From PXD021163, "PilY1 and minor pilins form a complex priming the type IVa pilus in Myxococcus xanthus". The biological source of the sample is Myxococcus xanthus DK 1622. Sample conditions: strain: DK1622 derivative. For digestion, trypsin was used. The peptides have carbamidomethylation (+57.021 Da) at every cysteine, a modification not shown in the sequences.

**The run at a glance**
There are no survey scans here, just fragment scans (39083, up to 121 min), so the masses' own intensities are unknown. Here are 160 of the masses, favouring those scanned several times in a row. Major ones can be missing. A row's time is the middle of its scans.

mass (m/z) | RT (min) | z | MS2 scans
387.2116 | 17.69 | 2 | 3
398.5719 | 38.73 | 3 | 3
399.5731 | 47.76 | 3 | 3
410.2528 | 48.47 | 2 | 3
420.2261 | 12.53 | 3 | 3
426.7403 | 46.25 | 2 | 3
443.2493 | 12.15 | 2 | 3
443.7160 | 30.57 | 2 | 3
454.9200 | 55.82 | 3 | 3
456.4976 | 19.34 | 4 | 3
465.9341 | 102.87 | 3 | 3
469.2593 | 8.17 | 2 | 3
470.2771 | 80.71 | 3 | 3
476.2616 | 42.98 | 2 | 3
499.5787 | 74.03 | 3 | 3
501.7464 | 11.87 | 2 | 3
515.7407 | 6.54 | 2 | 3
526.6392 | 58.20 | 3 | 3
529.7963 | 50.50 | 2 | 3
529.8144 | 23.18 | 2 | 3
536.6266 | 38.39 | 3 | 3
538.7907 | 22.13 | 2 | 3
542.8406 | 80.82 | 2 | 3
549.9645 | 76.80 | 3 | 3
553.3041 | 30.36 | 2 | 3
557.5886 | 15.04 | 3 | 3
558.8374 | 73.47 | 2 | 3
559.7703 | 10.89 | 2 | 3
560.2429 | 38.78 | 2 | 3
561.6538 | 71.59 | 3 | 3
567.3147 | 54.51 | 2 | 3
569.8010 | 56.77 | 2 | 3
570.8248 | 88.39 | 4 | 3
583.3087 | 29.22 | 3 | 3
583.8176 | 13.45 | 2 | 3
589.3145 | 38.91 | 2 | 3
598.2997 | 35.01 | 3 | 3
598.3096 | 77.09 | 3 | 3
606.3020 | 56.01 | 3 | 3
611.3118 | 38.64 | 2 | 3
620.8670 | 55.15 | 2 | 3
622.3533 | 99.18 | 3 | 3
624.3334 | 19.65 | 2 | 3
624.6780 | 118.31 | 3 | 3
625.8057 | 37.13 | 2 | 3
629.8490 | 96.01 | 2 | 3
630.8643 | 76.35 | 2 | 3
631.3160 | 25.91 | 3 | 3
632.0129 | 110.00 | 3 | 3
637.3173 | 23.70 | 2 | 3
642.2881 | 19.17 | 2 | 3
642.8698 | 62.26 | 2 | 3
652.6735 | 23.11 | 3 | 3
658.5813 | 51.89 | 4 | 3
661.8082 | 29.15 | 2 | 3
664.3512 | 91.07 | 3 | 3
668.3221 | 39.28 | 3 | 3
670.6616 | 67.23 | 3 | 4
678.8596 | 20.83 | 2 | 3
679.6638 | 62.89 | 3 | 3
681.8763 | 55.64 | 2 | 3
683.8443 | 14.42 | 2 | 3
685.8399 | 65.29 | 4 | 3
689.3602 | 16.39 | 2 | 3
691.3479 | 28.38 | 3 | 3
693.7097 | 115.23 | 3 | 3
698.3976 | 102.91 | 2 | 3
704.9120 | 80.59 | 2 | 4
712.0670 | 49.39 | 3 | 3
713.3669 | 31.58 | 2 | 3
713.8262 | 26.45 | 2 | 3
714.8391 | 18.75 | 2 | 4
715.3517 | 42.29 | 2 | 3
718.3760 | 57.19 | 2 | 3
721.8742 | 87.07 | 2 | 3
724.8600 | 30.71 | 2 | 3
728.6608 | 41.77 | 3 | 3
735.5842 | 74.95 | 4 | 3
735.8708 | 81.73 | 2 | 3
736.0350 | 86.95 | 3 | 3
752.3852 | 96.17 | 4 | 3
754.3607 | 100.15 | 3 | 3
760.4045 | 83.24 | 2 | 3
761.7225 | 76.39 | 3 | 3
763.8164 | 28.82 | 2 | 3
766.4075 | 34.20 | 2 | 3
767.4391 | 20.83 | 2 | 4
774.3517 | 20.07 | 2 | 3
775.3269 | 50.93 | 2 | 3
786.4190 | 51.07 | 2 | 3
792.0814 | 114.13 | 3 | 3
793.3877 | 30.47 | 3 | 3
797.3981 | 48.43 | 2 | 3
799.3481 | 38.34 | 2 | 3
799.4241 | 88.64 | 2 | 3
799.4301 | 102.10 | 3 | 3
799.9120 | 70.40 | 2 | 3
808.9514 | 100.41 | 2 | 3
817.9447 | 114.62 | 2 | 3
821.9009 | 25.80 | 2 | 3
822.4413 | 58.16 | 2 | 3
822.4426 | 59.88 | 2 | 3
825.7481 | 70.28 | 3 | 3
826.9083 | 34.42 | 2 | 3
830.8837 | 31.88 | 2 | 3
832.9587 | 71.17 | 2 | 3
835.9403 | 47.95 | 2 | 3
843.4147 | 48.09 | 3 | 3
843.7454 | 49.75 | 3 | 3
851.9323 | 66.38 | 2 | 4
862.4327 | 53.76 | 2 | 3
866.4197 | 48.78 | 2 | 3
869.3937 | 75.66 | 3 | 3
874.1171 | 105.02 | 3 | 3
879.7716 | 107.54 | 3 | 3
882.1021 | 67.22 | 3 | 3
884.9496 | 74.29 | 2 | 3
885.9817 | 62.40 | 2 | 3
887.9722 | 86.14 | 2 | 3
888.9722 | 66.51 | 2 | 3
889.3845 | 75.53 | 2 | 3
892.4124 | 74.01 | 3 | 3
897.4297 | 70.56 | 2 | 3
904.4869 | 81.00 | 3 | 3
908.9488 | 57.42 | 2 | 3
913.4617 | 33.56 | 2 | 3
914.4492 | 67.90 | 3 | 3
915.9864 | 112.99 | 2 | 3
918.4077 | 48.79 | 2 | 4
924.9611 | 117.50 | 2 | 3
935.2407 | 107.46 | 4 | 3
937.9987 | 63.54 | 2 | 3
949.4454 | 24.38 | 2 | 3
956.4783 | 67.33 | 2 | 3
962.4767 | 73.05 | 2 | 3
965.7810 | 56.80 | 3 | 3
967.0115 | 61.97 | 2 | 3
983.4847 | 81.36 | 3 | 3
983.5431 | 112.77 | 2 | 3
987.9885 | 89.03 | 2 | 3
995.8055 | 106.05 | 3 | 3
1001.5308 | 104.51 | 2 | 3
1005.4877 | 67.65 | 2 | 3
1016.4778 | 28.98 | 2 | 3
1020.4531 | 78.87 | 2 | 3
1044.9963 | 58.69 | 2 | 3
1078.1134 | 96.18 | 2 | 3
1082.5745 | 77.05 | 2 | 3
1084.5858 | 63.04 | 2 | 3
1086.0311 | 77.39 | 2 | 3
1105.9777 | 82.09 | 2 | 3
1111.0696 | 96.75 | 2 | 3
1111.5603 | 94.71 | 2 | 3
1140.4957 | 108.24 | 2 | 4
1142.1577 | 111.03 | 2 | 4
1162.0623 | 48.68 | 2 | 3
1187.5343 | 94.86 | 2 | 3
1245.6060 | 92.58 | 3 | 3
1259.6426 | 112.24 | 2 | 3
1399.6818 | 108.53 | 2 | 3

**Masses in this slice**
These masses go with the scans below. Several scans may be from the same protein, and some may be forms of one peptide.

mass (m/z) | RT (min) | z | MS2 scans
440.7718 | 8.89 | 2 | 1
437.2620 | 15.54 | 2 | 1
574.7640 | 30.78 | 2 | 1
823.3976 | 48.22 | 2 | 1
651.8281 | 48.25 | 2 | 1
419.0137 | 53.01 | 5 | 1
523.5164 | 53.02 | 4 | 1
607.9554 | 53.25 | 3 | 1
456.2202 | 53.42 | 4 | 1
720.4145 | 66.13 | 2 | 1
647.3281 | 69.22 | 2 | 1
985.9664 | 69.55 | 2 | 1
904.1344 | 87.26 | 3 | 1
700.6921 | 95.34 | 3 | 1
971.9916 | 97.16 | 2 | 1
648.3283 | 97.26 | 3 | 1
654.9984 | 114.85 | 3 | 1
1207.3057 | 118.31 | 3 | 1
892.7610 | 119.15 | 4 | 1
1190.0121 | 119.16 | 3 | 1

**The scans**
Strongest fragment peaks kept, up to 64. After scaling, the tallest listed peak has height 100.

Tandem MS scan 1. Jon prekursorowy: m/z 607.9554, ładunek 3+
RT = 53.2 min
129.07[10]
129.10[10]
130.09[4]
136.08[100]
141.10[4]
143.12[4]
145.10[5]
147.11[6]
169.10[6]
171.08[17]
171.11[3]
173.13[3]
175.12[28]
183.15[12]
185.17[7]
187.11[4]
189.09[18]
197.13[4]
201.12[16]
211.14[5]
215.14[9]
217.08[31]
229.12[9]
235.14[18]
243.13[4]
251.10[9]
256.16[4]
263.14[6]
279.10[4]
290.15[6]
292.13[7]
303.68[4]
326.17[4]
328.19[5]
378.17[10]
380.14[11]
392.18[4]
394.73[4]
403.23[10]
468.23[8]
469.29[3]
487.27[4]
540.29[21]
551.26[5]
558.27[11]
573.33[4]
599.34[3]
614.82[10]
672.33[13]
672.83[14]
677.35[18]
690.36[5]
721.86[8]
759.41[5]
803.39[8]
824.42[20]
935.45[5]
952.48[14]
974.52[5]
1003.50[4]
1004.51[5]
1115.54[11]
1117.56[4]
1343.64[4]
Explained peaks:
| m/z | ion |
|---|---|
| 175.12 | y1 |
| 290.15 | y2 |
| 403.23 | y3 |
| 540.29 | y4 |
| 677.35 | y5 |
| 824.42 | y6 |
| 952.48 | y7 |
| 1115.54 | y8 |
| 558.27 | y8^2+ |
| 614.82 | y9^2+ |
| 1343.64 | y10 |
| 672.33 | y10^2+ |
| 721.86 | y11^2+ |
| 803.39 | y12^2+ |
| 217.08 | b2 |
| 380.14 | b3 |
| 935.45 | y7-NH3 |
| 468.23 | y7-NH3^2+ |
| 189.09 | a2 |
| 201.12 | internal DL-CO |
| 229.12 | internal DL |
| 235.14 | internal YV-CO |
| 251.10 | internal DY-CO |
| 263.14 | internal YV |
| 279.10 | internal DY |
| 292.13 | internal YQ |
| 328.19 | internal VDL |
| 378.17 | internal DYV |
| 392.18 | internal DLY |
| 136.08 | imm. Y |
| 672.83 | y10^2+ M+1 |
Top candidate: TDYVDLYQFHHIDR (confidence 99%)
From: Oxidoreductase aldo/keto reductase family (MXAN_0678, Q1DEH7)

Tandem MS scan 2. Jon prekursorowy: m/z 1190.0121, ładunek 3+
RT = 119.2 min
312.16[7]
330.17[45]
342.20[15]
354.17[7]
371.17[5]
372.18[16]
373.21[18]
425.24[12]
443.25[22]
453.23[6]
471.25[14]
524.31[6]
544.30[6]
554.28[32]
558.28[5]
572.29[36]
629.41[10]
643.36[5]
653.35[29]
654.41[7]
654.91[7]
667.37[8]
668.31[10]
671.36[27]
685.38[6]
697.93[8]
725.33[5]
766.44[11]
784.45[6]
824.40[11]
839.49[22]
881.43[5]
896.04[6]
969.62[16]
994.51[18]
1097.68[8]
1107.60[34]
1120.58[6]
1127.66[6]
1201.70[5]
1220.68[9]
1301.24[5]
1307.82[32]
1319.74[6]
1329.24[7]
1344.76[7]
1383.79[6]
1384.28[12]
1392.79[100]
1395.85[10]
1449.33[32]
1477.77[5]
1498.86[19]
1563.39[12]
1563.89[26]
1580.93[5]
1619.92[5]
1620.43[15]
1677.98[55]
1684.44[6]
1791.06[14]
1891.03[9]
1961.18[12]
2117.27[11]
Explained peaks:
| m/z | ion |
|---|---|
| 629.41 | y6 |
| 969.62 | y10 |
| 1097.68 | y11 |
| 1307.82 | y13 |
| 654.41 | y13^2+ |
| 697.93 | y14^2+ |
| 1580.93 | y15 |
| 1677.98 | y16 |
| 839.49 | y16^2+ |
| 1791.06 | y17 |
| 896.04 | y17^2+ |
| 1961.18 | y19 |
| 2117.27 | y21 |
| 1127.66 | y22^2+ |
| 1392.79 | y27^2+ |
| 1449.33 | y28^2+ |
| 1498.86 | y29^2+ |
| 1563.39 | y30^2+ |
| 1619.92 | y31^2+ |
| 1684.44 | y32^2+ |
| 330.17 | b3 |
| 443.25 | b4 |
| 572.29 | b5 |
| 671.36 | b6 |
| 784.45 | b7 |
| 1891.03 | b18 |
| 1383.79 | y27-H2O^2+ |
| 1384.28 | y27-NH3^2+ |
| 312.16 | b3-H2O |
| 425.24 | b4-H2O |
| 554.28 | b5-H2O |
| 653.35 | b6-H2O |
| 766.44 | b7-H2O |
| 544.30 | a5 |
| 643.36 | a6 |
| 342.20 | internal VEL |
| 354.17 | internal ELE-H2O |
| 371.17 | internal PWS |
| 372.18 | internal ELE |
| 471.25 | internal VELE |
| 654.91 | y13^2+ M+1 |
| 1563.89 | y30^2+ M+1 |
| 1620.43 | y31^2+ M+1 |
Top candidate: TVELEVLPSAQFHGVGILPWSPLQGGLLGGVLRK (confidence 50%) / TVELEVIPSAQFHGVGILPWSPLQGGLLGGVLRK (confidence 50%)
These differ only by I and L, which have the same mass.
From: Oxidoreductase aldo/keto reductase family (MXAN_0678, Q1DEH7)

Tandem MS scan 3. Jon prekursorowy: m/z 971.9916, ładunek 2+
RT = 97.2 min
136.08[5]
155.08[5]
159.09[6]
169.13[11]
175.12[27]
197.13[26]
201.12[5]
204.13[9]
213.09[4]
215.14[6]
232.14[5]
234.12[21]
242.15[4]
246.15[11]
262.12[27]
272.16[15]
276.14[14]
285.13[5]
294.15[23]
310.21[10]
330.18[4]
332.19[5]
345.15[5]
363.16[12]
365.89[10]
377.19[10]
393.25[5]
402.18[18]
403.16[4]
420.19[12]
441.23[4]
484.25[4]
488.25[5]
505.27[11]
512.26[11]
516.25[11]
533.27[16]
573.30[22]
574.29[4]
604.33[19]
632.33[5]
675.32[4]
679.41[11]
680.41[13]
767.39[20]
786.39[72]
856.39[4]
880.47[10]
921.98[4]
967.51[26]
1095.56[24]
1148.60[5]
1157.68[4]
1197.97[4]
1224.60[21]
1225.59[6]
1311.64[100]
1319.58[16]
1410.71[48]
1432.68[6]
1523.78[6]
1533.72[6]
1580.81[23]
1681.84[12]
Explained peaks:
| m/z | ion |
|---|---|
| 175.12 | y1 |
| 246.15 | y2 |
| 377.19 | y3 |
| 604.33 | y5 |
| 767.39 | y6 |
| 880.47 | y7 |
| 967.51 | y8 |
| 484.25 | y8^2+ |
| 1095.56 | y9 |
| 1224.60 | y10 |
| 1311.64 | y11 |
| 1410.71 | y12 |
| 1523.78 | y13 |
| 1580.81 | y14 |
| 1681.84 | y15 |
| 262.12 | b2 |
| 363.16 | b3 |
| 420.19 | b4 |
| 533.27 | b5 |
| 632.33 | b6 |
| 345.15 | b3-H2O |
| 402.18 | b4-H2O |
| 403.16 | b4-NH3 |
| 516.25 | b5-NH3 |
| 234.12 | a2 |
| 505.27 | a5 |
| 201.12 | internal SL |
| 272.16 | internal TGL |
| 136.08 | imm. Y |
Top candidate: NFTGLVSEQSLYNLMAR (confidence 99%)
From: Oxidoreductase aldo/keto reductase family (MXAN_0678, Q1DEH7)

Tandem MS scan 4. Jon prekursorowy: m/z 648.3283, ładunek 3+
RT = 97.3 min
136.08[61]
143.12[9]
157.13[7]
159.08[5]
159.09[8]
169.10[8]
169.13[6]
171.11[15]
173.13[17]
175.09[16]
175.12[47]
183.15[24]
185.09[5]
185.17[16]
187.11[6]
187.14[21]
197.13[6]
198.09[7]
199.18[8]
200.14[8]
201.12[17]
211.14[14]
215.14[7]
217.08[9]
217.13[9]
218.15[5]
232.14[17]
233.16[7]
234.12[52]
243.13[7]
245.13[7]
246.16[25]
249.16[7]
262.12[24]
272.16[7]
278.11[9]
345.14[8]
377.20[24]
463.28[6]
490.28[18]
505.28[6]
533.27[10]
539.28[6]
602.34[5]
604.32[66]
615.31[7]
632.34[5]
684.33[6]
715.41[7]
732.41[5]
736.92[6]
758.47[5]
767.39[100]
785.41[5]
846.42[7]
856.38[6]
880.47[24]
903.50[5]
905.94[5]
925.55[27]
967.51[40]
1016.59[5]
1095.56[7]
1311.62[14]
The same neutral mass as scan 3, at another charge and at about the same time. Shared peaks include that scan's y2, y3, y5, y6, y7, y8, y9 and y11.
Explained peaks:
| m/z | ion |
|---|---|
| 175.12 | y1 |
| 246.16 | y2 |
| 377.20 | y3 |
| 490.28 | y4 |
| 604.32 | y5 |
| 767.39 | y6 |
| 880.47 | y7 |
| 967.51 | y8 |
| 1095.56 | y9 |
| 1311.62 | y11 |
| 262.12 | b2 |
| 533.27 | b5 |
| 632.34 | b6 |
| 539.28 | y9-H2O^2+ |
| 615.31 | b6-NH3 |
| 234.12 | a2 |
| 505.28 | a5 |
| 143.12 | internal GL-CO |
| 159.08 | internal TG |
| 169.10 | internal VS-H2O |
| 171.11 | internal GL |
| 173.13 | internal SL-CO |
| 187.11 | internal VS |
| 201.12 | internal SL |
| 217.08 | internal SE |
| 217.13 | internal LM-CO |
| 245.13 | internal LM |
| 272.16 | internal TGL |
| 278.11 | internal YN |
| 345.14 | internal SEQ |
| 136.08 | imm. Y |
Top candidate: NFTGLVSEQSLYNLMAR (confidence 99%)
From: Oxidoreductase aldo/keto reductase family (MXAN_0678, Q1DEH7)

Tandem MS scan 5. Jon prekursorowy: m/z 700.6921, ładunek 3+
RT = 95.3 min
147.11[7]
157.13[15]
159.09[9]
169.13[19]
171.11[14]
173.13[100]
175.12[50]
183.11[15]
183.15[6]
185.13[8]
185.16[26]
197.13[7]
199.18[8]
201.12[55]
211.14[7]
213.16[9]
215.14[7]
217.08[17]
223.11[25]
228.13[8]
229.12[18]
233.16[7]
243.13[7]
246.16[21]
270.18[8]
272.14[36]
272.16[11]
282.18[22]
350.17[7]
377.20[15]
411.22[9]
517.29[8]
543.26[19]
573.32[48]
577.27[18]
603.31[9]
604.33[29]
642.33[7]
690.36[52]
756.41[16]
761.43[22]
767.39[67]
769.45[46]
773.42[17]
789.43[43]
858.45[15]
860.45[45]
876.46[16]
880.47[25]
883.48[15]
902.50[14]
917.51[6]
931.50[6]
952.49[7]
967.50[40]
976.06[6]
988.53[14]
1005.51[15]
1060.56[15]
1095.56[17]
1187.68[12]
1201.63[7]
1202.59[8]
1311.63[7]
Against scan 3, this peptide measures about 157.09 Da heavier. The peaks in common include that scan's y2, y3, y5, y6, y7, y8, y9 and y11. Shifted by that mass: scan 3's b4 to 577.27 (b5 here), b5 to 690.36 (b6 here), b6 to 789.43 (b7 here).
Explained peaks:
| m/z | ion |
|---|---|
| 175.12 | y1 |
| 246.16 | y2 |
| 377.20 | y3 |
| 604.33 | y5 |
| 767.39 | y6 |
| 880.47 | y7 |
| 967.50 | y8 |
| 1095.56 | y9 |
| 1311.63 | y11 |
| 272.14 | b2 |
| 577.27 | b5 |
| 690.36 | b6 |
| 789.43 | b7 |
| 876.46 | b8 |
| 1005.51 | b9 |
| 858.45 | b8-H2O |
| 1202.59 | b11-H2O |
| 761.43 | a7 |
| 270.18 | internal GLV |
| 272.16 | internal TGL |
Top candidate: RN(deam)FTGLVSEQSLYNLMAR (confidence 98%)
From: Oxidoreductase aldo/keto reductase family (MXAN_0678, Q1DEH7)

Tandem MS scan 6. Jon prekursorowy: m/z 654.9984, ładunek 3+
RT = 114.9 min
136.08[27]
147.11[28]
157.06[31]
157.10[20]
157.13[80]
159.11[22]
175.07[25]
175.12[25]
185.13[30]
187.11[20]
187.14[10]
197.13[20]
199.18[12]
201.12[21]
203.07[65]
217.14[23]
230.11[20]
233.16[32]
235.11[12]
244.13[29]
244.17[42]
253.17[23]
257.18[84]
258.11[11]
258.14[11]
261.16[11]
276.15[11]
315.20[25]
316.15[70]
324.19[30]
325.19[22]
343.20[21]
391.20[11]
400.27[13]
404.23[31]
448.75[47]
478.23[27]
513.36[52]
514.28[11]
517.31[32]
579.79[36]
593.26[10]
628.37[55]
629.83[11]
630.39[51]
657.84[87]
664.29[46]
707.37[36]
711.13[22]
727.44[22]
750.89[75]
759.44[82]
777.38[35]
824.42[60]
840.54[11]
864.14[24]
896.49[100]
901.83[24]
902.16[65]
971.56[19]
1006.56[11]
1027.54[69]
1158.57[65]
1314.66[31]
Explained peaks:
| m/z | ion |
|---|---|
| 175.12 | y1 |
| 404.23 | y4 |
| 517.31 | y5 |
| 630.39 | y6 |
| 759.44 | y7 |
| 896.49 | y8 |
| 448.75 | y8^2+ |
| 1027.54 | y9 |
| 514.28 | y9^2+ |
| 1158.57 | y10 |
| 579.79 | y10^2+ |
| 1314.66 | y12 |
| 657.84 | y12^2+ |
| 707.37 | y13^2+ |
| 750.89 | y14^2+ |
| 824.42 | y15^2+ |
| 203.07 | b2 |
| 316.15 | b3 |
| 175.07 | a2 |
| 157.10 | internal VG |
| 159.11 | internal SV-CO |
| 187.11 | internal SV |
| 230.11 | internal TGA |
| 233.16 | internal LF-CO |
| 235.11 | internal FS |
| 244.13 | internal SVG |
| 261.16 | internal LF |
| 343.20 | internal SVGV |
| 391.20 | internal FSVG |
Top candidate: SDLFSVGVMMHELITGAR (confidence 99%)
From: Serine/threonine kinase family protein (MXAN_0018, Q1DGC2)

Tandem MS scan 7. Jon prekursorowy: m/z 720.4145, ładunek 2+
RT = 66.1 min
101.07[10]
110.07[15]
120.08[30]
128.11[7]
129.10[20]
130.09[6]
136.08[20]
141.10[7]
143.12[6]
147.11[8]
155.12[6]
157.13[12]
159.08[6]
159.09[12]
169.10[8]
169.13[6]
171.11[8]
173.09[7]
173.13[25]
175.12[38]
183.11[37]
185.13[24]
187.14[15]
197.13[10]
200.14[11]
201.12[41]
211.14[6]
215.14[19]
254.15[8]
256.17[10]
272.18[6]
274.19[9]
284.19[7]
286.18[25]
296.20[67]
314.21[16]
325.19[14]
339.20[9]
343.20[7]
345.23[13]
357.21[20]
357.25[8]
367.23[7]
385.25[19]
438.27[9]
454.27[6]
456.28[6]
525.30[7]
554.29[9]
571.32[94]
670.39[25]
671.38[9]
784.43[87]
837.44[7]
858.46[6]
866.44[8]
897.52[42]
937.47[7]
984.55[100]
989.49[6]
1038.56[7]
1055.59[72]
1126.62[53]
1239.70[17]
Explained peaks:
| m/z | ion |
|---|---|
| 175.12 | y1 |
| 274.19 | y2 |
| 345.23 | y3 |
| 571.32 | y5 |
| 670.39 | y6 |
| 784.43 | y7 |
| 897.52 | y8 |
| 984.55 | y9 |
| 1055.59 | y10 |
| 1126.62 | y11 |
| 1239.70 | y12 |
| 201.12 | b2 |
| 314.21 | b3 |
| 385.25 | b4 |
| 456.28 | b5 |
| 554.29 | y5-NH3 |
| 1038.56 | y10-NH3 |
| 183.11 | b2-H2O |
| 296.20 | b3-H2O |
| 367.23 | b4-H2O |
| 438.27 | b5-H2O |
| 525.30 | b6-H2O |
| 173.13 | a2 |
| 357.25 | a4 |
| 143.12 | internal AV-CO |
| 157.13 | internal LA-CO |
| 159.08 | internal AS |
| 169.13 | internal VP-CO |
| 171.11 | internal AV |
| 185.13 | internal LA |
| 187.14 | internal TL-CO |
| 197.13 | internal VP |
| 215.14 | internal TL |
| 256.17 | internal LAA |
| 286.18 | internal TLA |
| 343.20 | internal LAAS |
| 357.21 | internal TLAA |
Top candidate: VTLAASLNVPEAVR (confidence 99%)
From: AB hydrolase-1 domain-containing protein (MXAN_0824, Q1DE36)

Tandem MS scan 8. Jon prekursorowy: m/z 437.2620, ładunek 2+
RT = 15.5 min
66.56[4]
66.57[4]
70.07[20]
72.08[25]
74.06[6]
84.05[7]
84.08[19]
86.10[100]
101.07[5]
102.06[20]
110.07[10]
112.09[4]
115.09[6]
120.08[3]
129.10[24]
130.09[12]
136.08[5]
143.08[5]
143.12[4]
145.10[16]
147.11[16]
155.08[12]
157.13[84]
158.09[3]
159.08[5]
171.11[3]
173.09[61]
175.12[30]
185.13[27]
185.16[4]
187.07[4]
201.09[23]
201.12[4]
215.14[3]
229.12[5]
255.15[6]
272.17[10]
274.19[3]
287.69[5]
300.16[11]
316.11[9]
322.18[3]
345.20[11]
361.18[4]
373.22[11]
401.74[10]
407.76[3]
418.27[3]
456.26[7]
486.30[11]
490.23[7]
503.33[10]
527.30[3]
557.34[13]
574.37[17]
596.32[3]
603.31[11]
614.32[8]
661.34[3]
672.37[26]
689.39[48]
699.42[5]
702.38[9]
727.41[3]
Explained peaks:
| m/z | ion |
|---|---|
| 175.12 | y1 |
| 503.33 | y4 |
| 574.37 | y5 |
| 287.69 | y5^2+ |
| 689.39 | y6 |
| 345.20 | y6^2+ |
| 401.74 | y7^2+ |
| 185.13 | b2 |
| 300.16 | b3 |
| 158.09 | y1-NH3 |
| 486.30 | y4-NH3 |
| 557.34 | y5-NH3 |
| 672.37 | y6-NH3 |
| 157.13 | a2 |
| 159.08 | internal AS |
| 187.07 | internal DA |
| 201.12 | internal SL |
| 229.12 | internal LD |
| 84.08 | imm. K-NH3 |
| 86.10 | imm. L/I |
| 112.09 | imm. R-NH3 |
Top candidate: ALDASLKR (confidence 99%)
From: Oxidoreductase aldo/keto reductase family (MXAN_0678, Q1DEH7)

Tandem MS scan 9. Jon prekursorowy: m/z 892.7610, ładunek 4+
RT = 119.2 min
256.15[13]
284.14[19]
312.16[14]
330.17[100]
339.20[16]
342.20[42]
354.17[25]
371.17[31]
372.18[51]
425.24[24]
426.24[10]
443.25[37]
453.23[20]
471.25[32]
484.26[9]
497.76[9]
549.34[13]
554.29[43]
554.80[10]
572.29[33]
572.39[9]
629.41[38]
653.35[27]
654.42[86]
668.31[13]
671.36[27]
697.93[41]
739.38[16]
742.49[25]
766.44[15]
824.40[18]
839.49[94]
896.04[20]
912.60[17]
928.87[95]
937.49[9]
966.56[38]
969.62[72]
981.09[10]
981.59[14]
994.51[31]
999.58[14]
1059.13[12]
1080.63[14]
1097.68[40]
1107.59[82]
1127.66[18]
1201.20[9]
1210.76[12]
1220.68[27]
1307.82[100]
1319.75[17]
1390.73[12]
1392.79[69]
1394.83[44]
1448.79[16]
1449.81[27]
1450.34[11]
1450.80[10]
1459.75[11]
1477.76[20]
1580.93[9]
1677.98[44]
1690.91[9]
Explained peaks:
| m/z | ion |
|---|---|
| 572.39 | y5 |
| 629.41 | y6 |
| 742.49 | y7 |
| 912.60 | y9 |
| 969.62 | y10 |
| 1097.68 | y11 |
| 549.34 | y11^2+ |
| 1210.76 | y12 |
| 1307.82 | y13 |
| 654.42 | y13^2+ |
| 697.93 | y14^2+ |
| 1580.93 | y15 |
| 1677.98 | y16 |
| 839.49 | y16^2+ |
| 896.04 | y17^2+ |
| 981.09 | y19^2+ |
| 1059.13 | y21^2+ |
| 1127.66 | y22^2+ |
| 1201.20 | y23^2+ |
| 1392.79 | y27^2+ |
| 928.87 | y27^3+ |
| 966.56 | y28^3+ |
| 999.58 | y29^3+ |
| 330.17 | b3 |
| 443.25 | b4 |
| 572.29 | b5 |
| 671.36 | b6 |
| 312.16 | b3-H2O |
| 425.24 | b4-H2O |
| 554.29 | b5-H2O |
| 653.35 | b6-H2O |
| 766.44 | b7-H2O |
| 256.15 | internal PW-CO |
| 284.14 | internal PW |
| 339.20 | internal PLQ |
| 342.20 | internal VEL |
| 354.17 | internal ELE-H2O |
| 371.17 | internal PWS |
| 372.18 | internal ELE |
| 426.24 | internal SPLQ |
| 471.25 | internal VELE |
| 484.26 | internal LPWS |
| 981.59 | y19^2+ M+1 |
Top candidate: TVELEVLPSAQFHGVGILPWSPLQGGLLGGVLRK (confidence 50%) / TVELEVIPSAQFHGVGILPWSPLQGGLLGGVLRK (confidence 50%)
These differ only by I and L, which have the same mass.
From: Oxidoreductase aldo/keto reductase family (MXAN_0678, Q1DEH7)

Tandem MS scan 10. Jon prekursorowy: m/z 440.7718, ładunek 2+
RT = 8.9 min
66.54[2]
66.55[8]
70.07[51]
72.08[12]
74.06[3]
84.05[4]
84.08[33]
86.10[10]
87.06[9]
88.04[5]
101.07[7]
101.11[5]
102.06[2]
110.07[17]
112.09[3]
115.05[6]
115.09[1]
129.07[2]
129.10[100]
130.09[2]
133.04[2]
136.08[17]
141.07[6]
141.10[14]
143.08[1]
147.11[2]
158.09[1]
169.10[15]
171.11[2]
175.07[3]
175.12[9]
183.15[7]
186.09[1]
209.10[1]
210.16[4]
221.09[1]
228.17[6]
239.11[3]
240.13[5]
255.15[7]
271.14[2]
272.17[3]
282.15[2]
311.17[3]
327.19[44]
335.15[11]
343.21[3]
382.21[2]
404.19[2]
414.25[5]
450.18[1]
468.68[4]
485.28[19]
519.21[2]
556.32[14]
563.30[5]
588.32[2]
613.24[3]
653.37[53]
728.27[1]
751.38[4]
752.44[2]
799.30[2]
Explained peaks:
| m/z | ion |
|---|---|
| 175.12 | y1 |
| 272.17 | y2 |
| 343.21 | y3 |
| 414.25 | y4 |
| 485.28 | y5 |
| 556.32 | y6 |
| 653.37 | y7 |
| 327.19 | y7^2+ |
| 752.44 | y8 |
| 228.17 | b2 |
| 158.09 | y1-NH3 |
| 255.15 | y2-NH3 |
| 210.16 | b2-H2O |
| 101.11 | a1 |
| 115.09 | internal AA-CO |
| 141.10 | internal PA-CO |
| 143.08 | internal AA |
| 169.10 | internal PA |
| 240.13 | internal PAA |
| 311.17 | internal PAAA |
| 382.21 | internal PAAAA |
| 70.07 | imm. P |
| 72.08 | imm. V |
| 84.08 | imm. K-NH3 |
| 112.09 | imm. R-NH3 |
Top candidate: KVPAAAAPR (confidence 99%)
From: Serine/threonine kinase family protein (MXAN_0018, Q1DGC2)
Likely co-fragmented peptide: GGAPTHADYDCR, charge 3, m/z 440.52; its peaks: b2 115.05, b3 186.09, y2 335.15, y3 450.18, y4 613.24, y6 799.30

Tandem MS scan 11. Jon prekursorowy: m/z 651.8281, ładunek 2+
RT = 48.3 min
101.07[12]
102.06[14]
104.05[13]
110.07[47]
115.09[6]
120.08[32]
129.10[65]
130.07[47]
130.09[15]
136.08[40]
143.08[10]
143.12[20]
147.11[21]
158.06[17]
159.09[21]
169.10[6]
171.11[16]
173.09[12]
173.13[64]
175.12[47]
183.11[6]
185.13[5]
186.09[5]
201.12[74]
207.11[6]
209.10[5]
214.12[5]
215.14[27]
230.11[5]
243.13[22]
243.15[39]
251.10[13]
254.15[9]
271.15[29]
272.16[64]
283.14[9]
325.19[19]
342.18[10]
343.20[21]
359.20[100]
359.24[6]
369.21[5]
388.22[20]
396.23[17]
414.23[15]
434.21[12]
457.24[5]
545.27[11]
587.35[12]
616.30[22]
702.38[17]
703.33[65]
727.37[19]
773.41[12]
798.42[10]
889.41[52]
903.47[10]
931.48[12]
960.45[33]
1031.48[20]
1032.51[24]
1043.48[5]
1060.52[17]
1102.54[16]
Explained peaks:
| m/z | ion |
|---|---|
| 175.12 | y1 |
| 359.20 | y3 |
| 545.27 | y5 |
| 616.30 | y6 |
| 703.33 | y7 |
| 889.41 | y8 |
| 960.45 | y9 |
| 1031.48 | y10 |
| 1102.54 | y11 |
| 201.12 | b2 |
| 272.16 | b3 |
| 343.20 | b4 |
| 414.23 | b5 |
| 342.18 | y3-NH3 |
| 183.11 | b2-H2O |
| 254.15 | b3-H2O |
| 325.19 | b4-H2O |
| 396.23 | b5-H2O |
| 173.13 | a2 |
| 115.09 | internal AA-CO |
| 143.08 | internal AA |
| 185.13 | internal LA |
| 214.12 | internal AAA |
| 230.11 | internal SAA |
| 159.09 | imm. W |
Top candidate: SLAAAWSAADPSR (confidence 99%)
From: AB hydrolase-1 domain-containing protein (MXAN_0824, Q1DE36)

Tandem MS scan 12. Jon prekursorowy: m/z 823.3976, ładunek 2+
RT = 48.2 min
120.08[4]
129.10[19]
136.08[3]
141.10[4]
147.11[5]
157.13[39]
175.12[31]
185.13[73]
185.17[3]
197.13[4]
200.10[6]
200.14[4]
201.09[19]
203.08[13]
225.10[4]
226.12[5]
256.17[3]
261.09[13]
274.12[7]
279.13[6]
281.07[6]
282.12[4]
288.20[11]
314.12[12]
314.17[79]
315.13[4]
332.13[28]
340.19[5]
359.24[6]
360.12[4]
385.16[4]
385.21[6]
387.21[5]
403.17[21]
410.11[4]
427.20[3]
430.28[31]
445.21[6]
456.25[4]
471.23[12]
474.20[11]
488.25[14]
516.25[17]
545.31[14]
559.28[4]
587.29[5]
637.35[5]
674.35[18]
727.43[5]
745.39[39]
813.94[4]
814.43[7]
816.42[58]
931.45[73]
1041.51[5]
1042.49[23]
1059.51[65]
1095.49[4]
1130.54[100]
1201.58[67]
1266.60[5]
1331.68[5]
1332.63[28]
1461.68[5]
Explained peaks:
| m/z | ion |
|---|---|
| 175.12 | y1 |
| 288.20 | y2 |
| 359.24 | y3 |
| 430.28 | y4 |
| 545.31 | y5 |
| 674.35 | y6 |
| 745.39 | y7 |
| 816.42 | y8 |
| 931.45 | y9 |
| 1059.51 | y10 |
| 1130.54 | y11 |
| 1201.58 | y12 |
| 1332.63 | y13 |
| 1461.68 | y14 |
| 185.13 | b2 |
| 314.17 | b3 |
| 445.21 | b4 |
| 516.25 | b5 |
| 587.29 | b6 |
| 1041.51 | y10-H2O |
| 1042.49 | y10-NH3 |
| 427.20 | b4-H2O |
| 157.13 | a2 |
| 488.25 | a5 |
| 200.10 | internal AQ |
| 201.09 | internal AE |
| 203.08 | internal MA |
| 256.17 | internal AAL |
| 261.09 | internal EM |
| 274.12 | internal MAA |
| 314.12 | internal AEM-H2O |
| 315.13 | internal AQD |
| 332.13 | internal AEM |
| 403.17 | internal AEMA |
Top candidate: LAEMAAQDAAEDAALR (confidence 99%)
From: Peptidase MA-like domain-containing protein (MXAN_3111, Q1D7Q9)

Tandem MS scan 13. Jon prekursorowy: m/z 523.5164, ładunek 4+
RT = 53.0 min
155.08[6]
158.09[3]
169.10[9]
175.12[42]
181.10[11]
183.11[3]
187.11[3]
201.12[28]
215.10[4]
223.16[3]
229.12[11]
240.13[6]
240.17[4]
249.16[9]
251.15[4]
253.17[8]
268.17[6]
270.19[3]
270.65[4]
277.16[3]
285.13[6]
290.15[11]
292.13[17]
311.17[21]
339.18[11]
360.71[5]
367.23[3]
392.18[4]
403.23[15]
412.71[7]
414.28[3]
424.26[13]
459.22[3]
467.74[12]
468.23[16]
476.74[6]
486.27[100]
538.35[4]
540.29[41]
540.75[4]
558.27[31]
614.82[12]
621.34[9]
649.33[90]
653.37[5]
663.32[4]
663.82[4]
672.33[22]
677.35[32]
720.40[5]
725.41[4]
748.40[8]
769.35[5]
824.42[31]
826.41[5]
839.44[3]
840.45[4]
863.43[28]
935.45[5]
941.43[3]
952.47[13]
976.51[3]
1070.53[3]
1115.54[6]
Compared with scan 1, the neutral mass is about 269.19 Da heavier. The peaks in common include scan 1's y4, y5, y6, y7, y8, y8^2+, y9^2+ and y10^2+. Shifted by that mass: scan 1's b2 to 486.27 (b4 here), b3 to 649.33 (b5 here).
Explained peaks:
| m/z | ion |
|---|---|
| 175.12 | y1 |
| 290.15 | y2 |
| 403.23 | y3 |
| 540.29 | y4 |
| 270.65 | y4^2+ |
| 677.35 | y5 |
| 339.18 | y5^2+ |
| 824.42 | y6 |
| 412.71 | y6^2+ |
| 952.47 | y7 |
| 476.74 | y7^2+ |
| 1115.54 | y8 |
| 558.27 | y8^2+ |
| 614.82 | y9^2+ |
| 672.33 | y10^2+ |
| 270.19 | b2 |
| 486.27 | b4 |
| 649.33 | b5 |
| 748.40 | b6 |
| 863.43 | b7 |
| 976.51 | b8 |
| 158.09 | y1-NH3 |
| 935.45 | y7-NH3 |
| 467.74 | y7-H2O^2+ |
| 468.23 | y7-NH3^2+ |
| 663.32 | y10-H2O^2+ |
| 253.17 | b2-NH3 |
| 621.34 | a5 |
| 720.40 | a6 |
| 187.11 | internal VD-CO |
| 201.12 | internal DL-CO |
| 215.10 | internal VD |
| 223.16 | internal HI-CO |
| 229.12 | internal DL |
| 249.16 | internal LY-CO |
| 251.15 | internal HI |
| 277.16 | internal LY |
| 285.13 | internal FH |
| 292.13 | internal YQ |
| 392.18 | internal DLY |
| 663.82 | y10-H2O^2+ M+1 |
Top candidate: LRTDYVDLYQFHHIDR (confidence 99%)
From: Oxidoreductase aldo/keto reductase family (MXAN_0678, Q1DEH7)

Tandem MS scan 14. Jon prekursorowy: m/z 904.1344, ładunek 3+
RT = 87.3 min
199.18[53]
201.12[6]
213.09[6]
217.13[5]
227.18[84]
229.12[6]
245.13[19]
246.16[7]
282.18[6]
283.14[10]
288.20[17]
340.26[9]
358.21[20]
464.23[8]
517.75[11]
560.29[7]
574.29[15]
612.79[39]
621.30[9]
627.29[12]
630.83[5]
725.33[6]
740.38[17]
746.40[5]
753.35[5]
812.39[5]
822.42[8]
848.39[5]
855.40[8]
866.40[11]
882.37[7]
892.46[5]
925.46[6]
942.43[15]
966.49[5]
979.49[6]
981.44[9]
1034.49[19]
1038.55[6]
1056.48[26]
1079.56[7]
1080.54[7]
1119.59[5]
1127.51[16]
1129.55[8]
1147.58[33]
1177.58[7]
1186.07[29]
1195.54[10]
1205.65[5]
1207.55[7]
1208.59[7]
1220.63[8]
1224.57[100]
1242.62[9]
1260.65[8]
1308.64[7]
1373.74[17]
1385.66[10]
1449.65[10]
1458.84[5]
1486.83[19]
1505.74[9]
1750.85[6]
Explained peaks:
| m/z | ion |
|---|---|
| 246.16 | y2 |
| 464.23 | y4 |
| 627.29 | y5 |
| 740.38 | y6 |
| 855.40 | y7 |
| 942.43 | y8 |
| 1056.48 | y9 |
| 1127.51 | y10 |
| 1224.57 | y11 |
| 612.79 | y11^2+ |
| 1505.74 | y14 |
| 1750.85 | y17 |
| 1186.07 | y23^2+ |
| 1242.62 | y24^2+ |
| 227.18 | b2 |
| 340.26 | b3 |
| 1205.65 | b12 |
| 1373.74 | b14 |
| 1486.83 | b15 |
| 199.18 | a2 |
| 1458.84 | a15 |
| 201.12 | internal DL-CO |
| 213.09 | internal PD |
| 229.12 | internal DL |
| 282.18 | internal PAL |
| 283.14 | internal PAN |
| 621.30 | internal PDLTGH |
Top candidate: ILLPDLTGHGTSPALPANSDLYSMAR (confidence 99%)
From: AB hydrolase-1 domain-containing protein (MXAN_0824, Q1DE36)

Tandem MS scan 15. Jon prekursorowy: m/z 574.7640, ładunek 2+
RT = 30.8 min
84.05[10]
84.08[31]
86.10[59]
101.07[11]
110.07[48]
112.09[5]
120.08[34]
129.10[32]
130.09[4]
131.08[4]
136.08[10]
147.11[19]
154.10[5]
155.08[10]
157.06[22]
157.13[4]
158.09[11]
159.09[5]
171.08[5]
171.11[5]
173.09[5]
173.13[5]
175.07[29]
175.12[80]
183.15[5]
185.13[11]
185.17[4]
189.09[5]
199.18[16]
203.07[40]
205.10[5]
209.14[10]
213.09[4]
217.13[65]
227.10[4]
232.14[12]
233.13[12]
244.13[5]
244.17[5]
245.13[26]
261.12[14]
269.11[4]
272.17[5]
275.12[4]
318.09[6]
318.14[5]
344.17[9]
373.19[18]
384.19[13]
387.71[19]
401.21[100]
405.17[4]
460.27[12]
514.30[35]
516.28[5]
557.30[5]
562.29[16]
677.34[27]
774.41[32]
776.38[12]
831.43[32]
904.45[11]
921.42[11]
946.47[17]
Explained peaks:
| m/z | ion |
|---|---|
| 175.12 | y1 |
| 401.21 | y3 |
| 514.30 | y4 |
| 774.41 | y6 |
| 387.71 | y6^2+ |
| 831.43 | y7 |
| 946.47 | y8 |
| 203.07 | b2 |
| 318.09 | b3 |
| 158.09 | y1-NH3 |
| 384.19 | y3-NH3 |
| 175.07 | a2 |
| 155.08 | internal GP |
| 227.10 | internal PE |
| 233.13 | internal PY-CO |
| 261.12 | internal PY |
| 318.14 | internal GPY |
| 84.05 | imm. E-H2O |
| 86.10 | imm. L/I |
| 112.09 | imm. R-NH3 |
| 136.08 | imm. Y |
Top candidate: SDDGPYLPER (confidence 99%)
From: Serine/threonine kinase family protein (MXAN_0018, Q1DGC2)

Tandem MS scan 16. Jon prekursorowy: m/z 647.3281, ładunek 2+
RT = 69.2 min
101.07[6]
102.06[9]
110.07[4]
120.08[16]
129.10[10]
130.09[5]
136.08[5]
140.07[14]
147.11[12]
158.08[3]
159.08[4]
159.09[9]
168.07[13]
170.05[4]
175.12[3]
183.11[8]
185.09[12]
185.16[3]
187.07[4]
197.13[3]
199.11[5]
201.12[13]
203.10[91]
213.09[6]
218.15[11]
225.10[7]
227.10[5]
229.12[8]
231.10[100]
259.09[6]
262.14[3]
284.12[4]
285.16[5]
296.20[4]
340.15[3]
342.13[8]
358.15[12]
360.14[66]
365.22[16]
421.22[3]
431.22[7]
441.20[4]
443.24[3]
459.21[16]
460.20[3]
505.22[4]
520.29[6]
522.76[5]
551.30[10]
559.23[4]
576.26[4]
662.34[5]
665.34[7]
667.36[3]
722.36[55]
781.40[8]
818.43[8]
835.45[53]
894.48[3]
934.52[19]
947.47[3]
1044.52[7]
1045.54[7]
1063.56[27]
Explained peaks:
| m/z | ion |
|---|---|
| 147.11 | y1 |
| 218.15 | y2 |
| 365.22 | y3 |
| 551.30 | y4 |
| 665.34 | y5 |
| 722.36 | y6 |
| 835.45 | y7 |
| 934.52 | y8 |
| 1063.56 | y9 |
| 231.10 | b2 |
| 360.14 | b3 |
| 459.21 | b4 |
| 129.10 | y1-H2O |
| 130.09 | y1-NH3 |
| 201.12 | y2-NH3 |
| 818.43 | y7-NH3 |
| 213.09 | b2-H2O |
| 342.13 | b3-H2O |
| 441.20 | b4-H2O |
| 203.10 | a2 |
| 431.22 | a4 |
| 229.12 | internal EV |
| 259.09 | internal EE |
| 285.16 | internal IGN |
| 358.15 | internal GNW |
| 505.22 | internal GNWF |
| 102.06 | imm. E |
| 120.08 | imm. F |
| 159.09 | imm. W |
Top candidate: TEEVIGNWFAK (confidence 99%)
From: Oxidoreductase aldo/keto reductase family (MXAN_0678, Q1DEH7)

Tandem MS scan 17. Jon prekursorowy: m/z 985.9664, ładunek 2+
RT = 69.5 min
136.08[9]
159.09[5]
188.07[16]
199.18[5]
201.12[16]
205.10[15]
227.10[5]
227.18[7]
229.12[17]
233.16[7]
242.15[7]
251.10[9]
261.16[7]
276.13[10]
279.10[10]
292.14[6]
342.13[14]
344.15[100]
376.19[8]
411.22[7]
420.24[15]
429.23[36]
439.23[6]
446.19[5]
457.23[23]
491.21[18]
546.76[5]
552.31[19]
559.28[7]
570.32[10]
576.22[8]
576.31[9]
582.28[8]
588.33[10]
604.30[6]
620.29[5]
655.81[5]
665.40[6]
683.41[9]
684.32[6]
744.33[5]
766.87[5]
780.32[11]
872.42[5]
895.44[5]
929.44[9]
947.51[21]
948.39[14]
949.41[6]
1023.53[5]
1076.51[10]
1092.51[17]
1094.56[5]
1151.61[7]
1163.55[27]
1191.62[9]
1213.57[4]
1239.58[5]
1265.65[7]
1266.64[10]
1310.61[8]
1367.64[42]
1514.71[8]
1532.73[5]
Explained peaks:
| m/z | ion |
|---|---|
| 205.10 | y1 |
| 276.13 | y2 |
| 780.32 | y6 |
| 948.39 | y8 |
| 1076.51 | y9 |
| 1213.57 | y10 |
| 1367.64 | y12 |
| 684.32 | y12^2+ |
| 1514.71 | y13 |
| 929.44 | y16^2+ |
| 229.12 | b2 |
| 344.15 | b3 |
| 457.23 | b4 |
| 604.30 | b5 |
| 895.44 | b8 |
| 1023.53 | b9 |
| 1191.62 | b11 |
| 1532.73 | b14 |
| 766.87 | b14^2+ |
| 439.23 | b4-H2O |
| 201.12 | a2 |
| 429.23 | a4 |
| 227.10 | internal PE |
| 233.16 | internal IF-CO |
| 251.10 | internal DY-CO |
| 261.16 | internal IF |
| 279.10 | internal DY |
| 292.14 | internal PGH |
| 342.13 | internal PED |
| 376.19 | internal DIF |
| 420.24 | internal PGHK |
| 491.21 | internal DDIF |
| 588.33 | internal PGHKPA |
| 136.08 | imm. Y |
| 159.09 | imm. W |
Top candidate: LDDIFPGHKPAPEDYAW (confidence 99%)
From: Oxidoreductase aldo/keto reductase family (MXAN_0678, Q1DEH7)

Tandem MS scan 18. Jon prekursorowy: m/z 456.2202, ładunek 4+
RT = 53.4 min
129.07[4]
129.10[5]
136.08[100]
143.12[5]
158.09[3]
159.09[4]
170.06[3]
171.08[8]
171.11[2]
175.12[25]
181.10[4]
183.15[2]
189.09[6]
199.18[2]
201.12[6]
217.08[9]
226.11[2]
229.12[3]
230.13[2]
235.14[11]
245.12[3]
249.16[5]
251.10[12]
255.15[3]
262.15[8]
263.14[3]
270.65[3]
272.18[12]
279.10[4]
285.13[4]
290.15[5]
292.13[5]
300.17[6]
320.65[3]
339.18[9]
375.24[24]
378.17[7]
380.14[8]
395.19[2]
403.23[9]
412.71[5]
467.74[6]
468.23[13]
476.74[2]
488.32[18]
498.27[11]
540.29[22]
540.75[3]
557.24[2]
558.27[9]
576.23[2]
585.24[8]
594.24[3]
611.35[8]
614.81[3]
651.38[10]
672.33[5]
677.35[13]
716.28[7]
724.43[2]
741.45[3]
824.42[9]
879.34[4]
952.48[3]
Same neutral mass as scan 1, at another charge and at about the same time. The peaks in common include that scan's y3, y4, y5, y6, y7, y8^2+, y9^2+ and y10^2+.
Explained peaks:
| m/z | ion |
|---|---|
| 175.12 | y1 |
| 290.15 | y2 |
| 403.23 | y3 |
| 540.29 | y4 |
| 270.65 | y4^2+ |
| 677.35 | y5 |
| 339.18 | y5^2+ |
| 824.42 | y6 |
| 412.71 | y6^2+ |
| 952.48 | y7 |
| 476.74 | y7^2+ |
| 558.27 | y8^2+ |
| 614.81 | y9^2+ |
| 672.33 | y10^2+ |
| 217.08 | b2 |
| 380.14 | b3 |
| 594.24 | b5 |
| 158.09 | y1-NH3 |
| 467.74 | y7-H2O^2+ |
| 468.23 | y7-NH3^2+ |
| 576.23 | b5-H2O |
| 189.09 | a2 |
| 201.12 | internal DL-CO |
| 229.12 | internal DL |
| 251.10 | internal DY-CO |
| 279.10 | internal DY |
| 285.13 | internal FH |
| 292.13 | internal YQ |
| 378.17 | internal DYV |
| 136.08 | imm. Y |
Top candidate: TDYVDLYQFHHIDR (confidence 99%)
From: Oxidoreductase aldo/keto reductase family (MXAN_0678, Q1DEH7)

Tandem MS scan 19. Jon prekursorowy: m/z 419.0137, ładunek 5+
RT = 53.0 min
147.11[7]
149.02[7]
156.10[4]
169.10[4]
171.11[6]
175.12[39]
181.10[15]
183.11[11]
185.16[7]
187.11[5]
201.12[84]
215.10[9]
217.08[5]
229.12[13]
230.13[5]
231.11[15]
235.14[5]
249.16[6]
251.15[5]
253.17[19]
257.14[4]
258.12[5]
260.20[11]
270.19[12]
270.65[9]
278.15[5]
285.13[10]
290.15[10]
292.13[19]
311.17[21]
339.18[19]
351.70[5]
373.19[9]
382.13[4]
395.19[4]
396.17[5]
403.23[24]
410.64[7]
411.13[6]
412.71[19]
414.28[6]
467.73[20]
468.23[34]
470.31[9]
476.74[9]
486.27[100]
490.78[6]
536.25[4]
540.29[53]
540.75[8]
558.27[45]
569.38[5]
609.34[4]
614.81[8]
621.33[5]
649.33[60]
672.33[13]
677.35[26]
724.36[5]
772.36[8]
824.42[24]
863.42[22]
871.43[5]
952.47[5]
Same neutral mass as scan 13, in a different charge state and at about the same time. Shared peaks include scan 13's y5^2+, y6, y6^2+, y7, y7^2+, y8^2+, y9^2+ and y10^2+.
Explained peaks:
| m/z | ion |
|---|---|
| 175.12 | y1 |
| 290.15 | y2 |
| 403.23 | y3 |
| 540.29 | y4 |
| 270.65 | y4^2+ |
| 677.35 | y5 |
| 339.18 | y5^2+ |
| 824.42 | y6 |
| 412.71 | y6^2+ |
| 952.47 | y7 |
| 476.74 | y7^2+ |
| 558.27 | y8^2+ |
| 614.81 | y9^2+ |
| 672.33 | y10^2+ |
| 486.27 | b4 |
| 649.33 | b5 |
| 863.42 | b7 |
| 467.73 | y7-H2O^2+ |
| 468.23 | y7-NH3^2+ |
| 253.17 | b2-NH3 |
| 621.33 | a5 |
| 187.11 | internal VD-CO |
| 201.12 | internal DL-CO |
| 215.10 | internal VD |
| 217.08 | internal TD |
| 229.12 | internal DL |
| 251.15 | internal HI |
| 257.14 | internal FH-CO |
| 285.13 | internal FH |
| 292.13 | internal YQ |
| 373.19 | internal RTD |
| 536.25 | internal RTDY |
Top candidate: LRTDYVDLYQFHHIDR (confidence 99%)
From: Oxidoreductase aldo/keto reductase family (MXAN_0678, Q1DEH7)

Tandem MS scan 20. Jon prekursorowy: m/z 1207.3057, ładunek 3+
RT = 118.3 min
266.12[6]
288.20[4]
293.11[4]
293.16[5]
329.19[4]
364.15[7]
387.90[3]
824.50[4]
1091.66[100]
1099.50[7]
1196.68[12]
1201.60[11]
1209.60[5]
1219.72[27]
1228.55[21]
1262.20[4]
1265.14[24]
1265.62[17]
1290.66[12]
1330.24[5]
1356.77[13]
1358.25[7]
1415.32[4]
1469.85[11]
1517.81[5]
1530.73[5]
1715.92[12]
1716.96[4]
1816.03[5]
Explained peaks:
| m/z | ion |
|---|---|
| 329.19 | y3 |
| 824.50 | y8 |
| 1091.66 | y11 |
| 1219.72 | y12 |
| 1356.77 | y13 |
| 1469.85 | y14 |
| 1196.68 | y23^2+ |
| 1358.25 | y26^2+ |
| 293.11 | b2 |
| 364.15 | b3 |
| 1099.50 | b10 |
| 1228.55 | b11 |
| 1265.14 | b23^2+ |
| 266.12 | internal HQ |
Top candidate: YEALADELGHEPGDVALAWLLHQPAVTAPIIGPR (confidence 90%)
From: Oxidoreductase aldo/keto reductase family (MXAN_0678, Q1DEH7)

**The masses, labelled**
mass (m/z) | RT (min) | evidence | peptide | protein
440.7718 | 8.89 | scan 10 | KVPAAAAPR | Serine/threonine kinase family protein (Q1DGC2)
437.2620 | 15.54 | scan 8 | ALDASLKR | Oxidoreductase aldo/keto reductase family (Q1DEH7)
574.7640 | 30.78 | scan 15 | SDDGPYLPER | Serine/threonine kinase family protein (Q1DGC2)
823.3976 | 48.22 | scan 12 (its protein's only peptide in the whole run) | LAEMAAQDAAEDAALR | Peptidase MA-like domain-containing protein (Q1D7Q9) (rests on one peptide)
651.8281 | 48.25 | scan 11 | SLAAAWSAADPSR | AB hydrolase-1 domain-containing protein (Q1DE36)
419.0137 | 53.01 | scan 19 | LRTDYVDLYQFHHIDR | Oxidoreductase aldo/keto reductase family (Q1DEH7)
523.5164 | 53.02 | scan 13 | LRTDYVDLYQFHHIDR | Oxidoreductase aldo/keto reductase family (Q1DEH7)
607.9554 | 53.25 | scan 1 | TDYVDLYQFHHIDR | Oxidoreductase aldo/keto reductase family (Q1DEH7)
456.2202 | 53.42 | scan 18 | TDYVDLYQFHHIDR | Oxidoreductase aldo/keto reductase family (Q1DEH7)
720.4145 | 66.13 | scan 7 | VTLAASLNVPEAVR | AB hydrolase-1 domain-containing protein (Q1DE36)
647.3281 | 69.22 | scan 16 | TEEVIGNWFAK | Oxidoreductase aldo/keto reductase family (Q1DEH7)
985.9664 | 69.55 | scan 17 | LDDIFPGHKPAPEDYAW | Oxidoreductase aldo/keto reductase family (Q1DEH7)
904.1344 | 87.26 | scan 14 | ILLPDLTGHGTSPALPANSDLYSMAR | AB hydrolase-1 domain-containing protein (Q1DE36)
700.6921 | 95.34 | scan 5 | RN(deam)FTGLVSEQSLYNLMAR | Oxidoreductase aldo/keto reductase family (Q1DEH7)
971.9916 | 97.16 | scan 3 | NFTGLVSEQSLYNLMAR | Oxidoreductase aldo/keto reductase family (Q1DEH7)
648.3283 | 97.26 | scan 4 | NFTGLVSEQSLYNLMAR | Oxidoreductase aldo/keto reductase family (Q1DEH7)
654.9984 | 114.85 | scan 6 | SDLFSVGVMMHELITGAR | Serine/threonine kinase family protein (Q1DGC2)
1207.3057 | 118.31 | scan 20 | YEALADELGHEPGDVALAWLLHQPAVTAPIIGPR | Oxidoreductase aldo/keto reductase family (Q1DEH7)
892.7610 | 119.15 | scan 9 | TVELEVLPSAQFHGVGILPWSPLQGGLLGGVLRK (I or L uncertain) | Oxidoreductase aldo/keto reductase family (Q1DEH7)
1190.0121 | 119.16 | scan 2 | TVELEVLPSAQFHGVGILPWSPLQGGLLGGVLRK (I or L uncertain) | Oxidoreductase aldo/keto reductase family (Q1DEH7)

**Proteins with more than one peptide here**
- Scans 1, 2, 3, 4, 5, 8, 9, 13, 16, 17, 18, 19 and 20: 9 peptides of Oxidoreductase aldo/keto reductase family (MXAN_0678, Q1DEH7). These scans cover residues 62-72, 107-130, 173-224, 250-283 and 307-323 of its 323 residues.
- Scans 6, 10 and 15: 3 peptides of Serine/threonine kinase family protein (MXAN_0018, Q1DGC2). These scans cover residues 220-237, 350-359 and 379-387 of its 570 residues.
- Scans 7, 11 and 14: 3 peptides of AB hydrolase-1 domain-containing protein (MXAN_0824, Q1DE36). These scans cover residues 30-42, 44-69 and 95-108 of its 257 residues.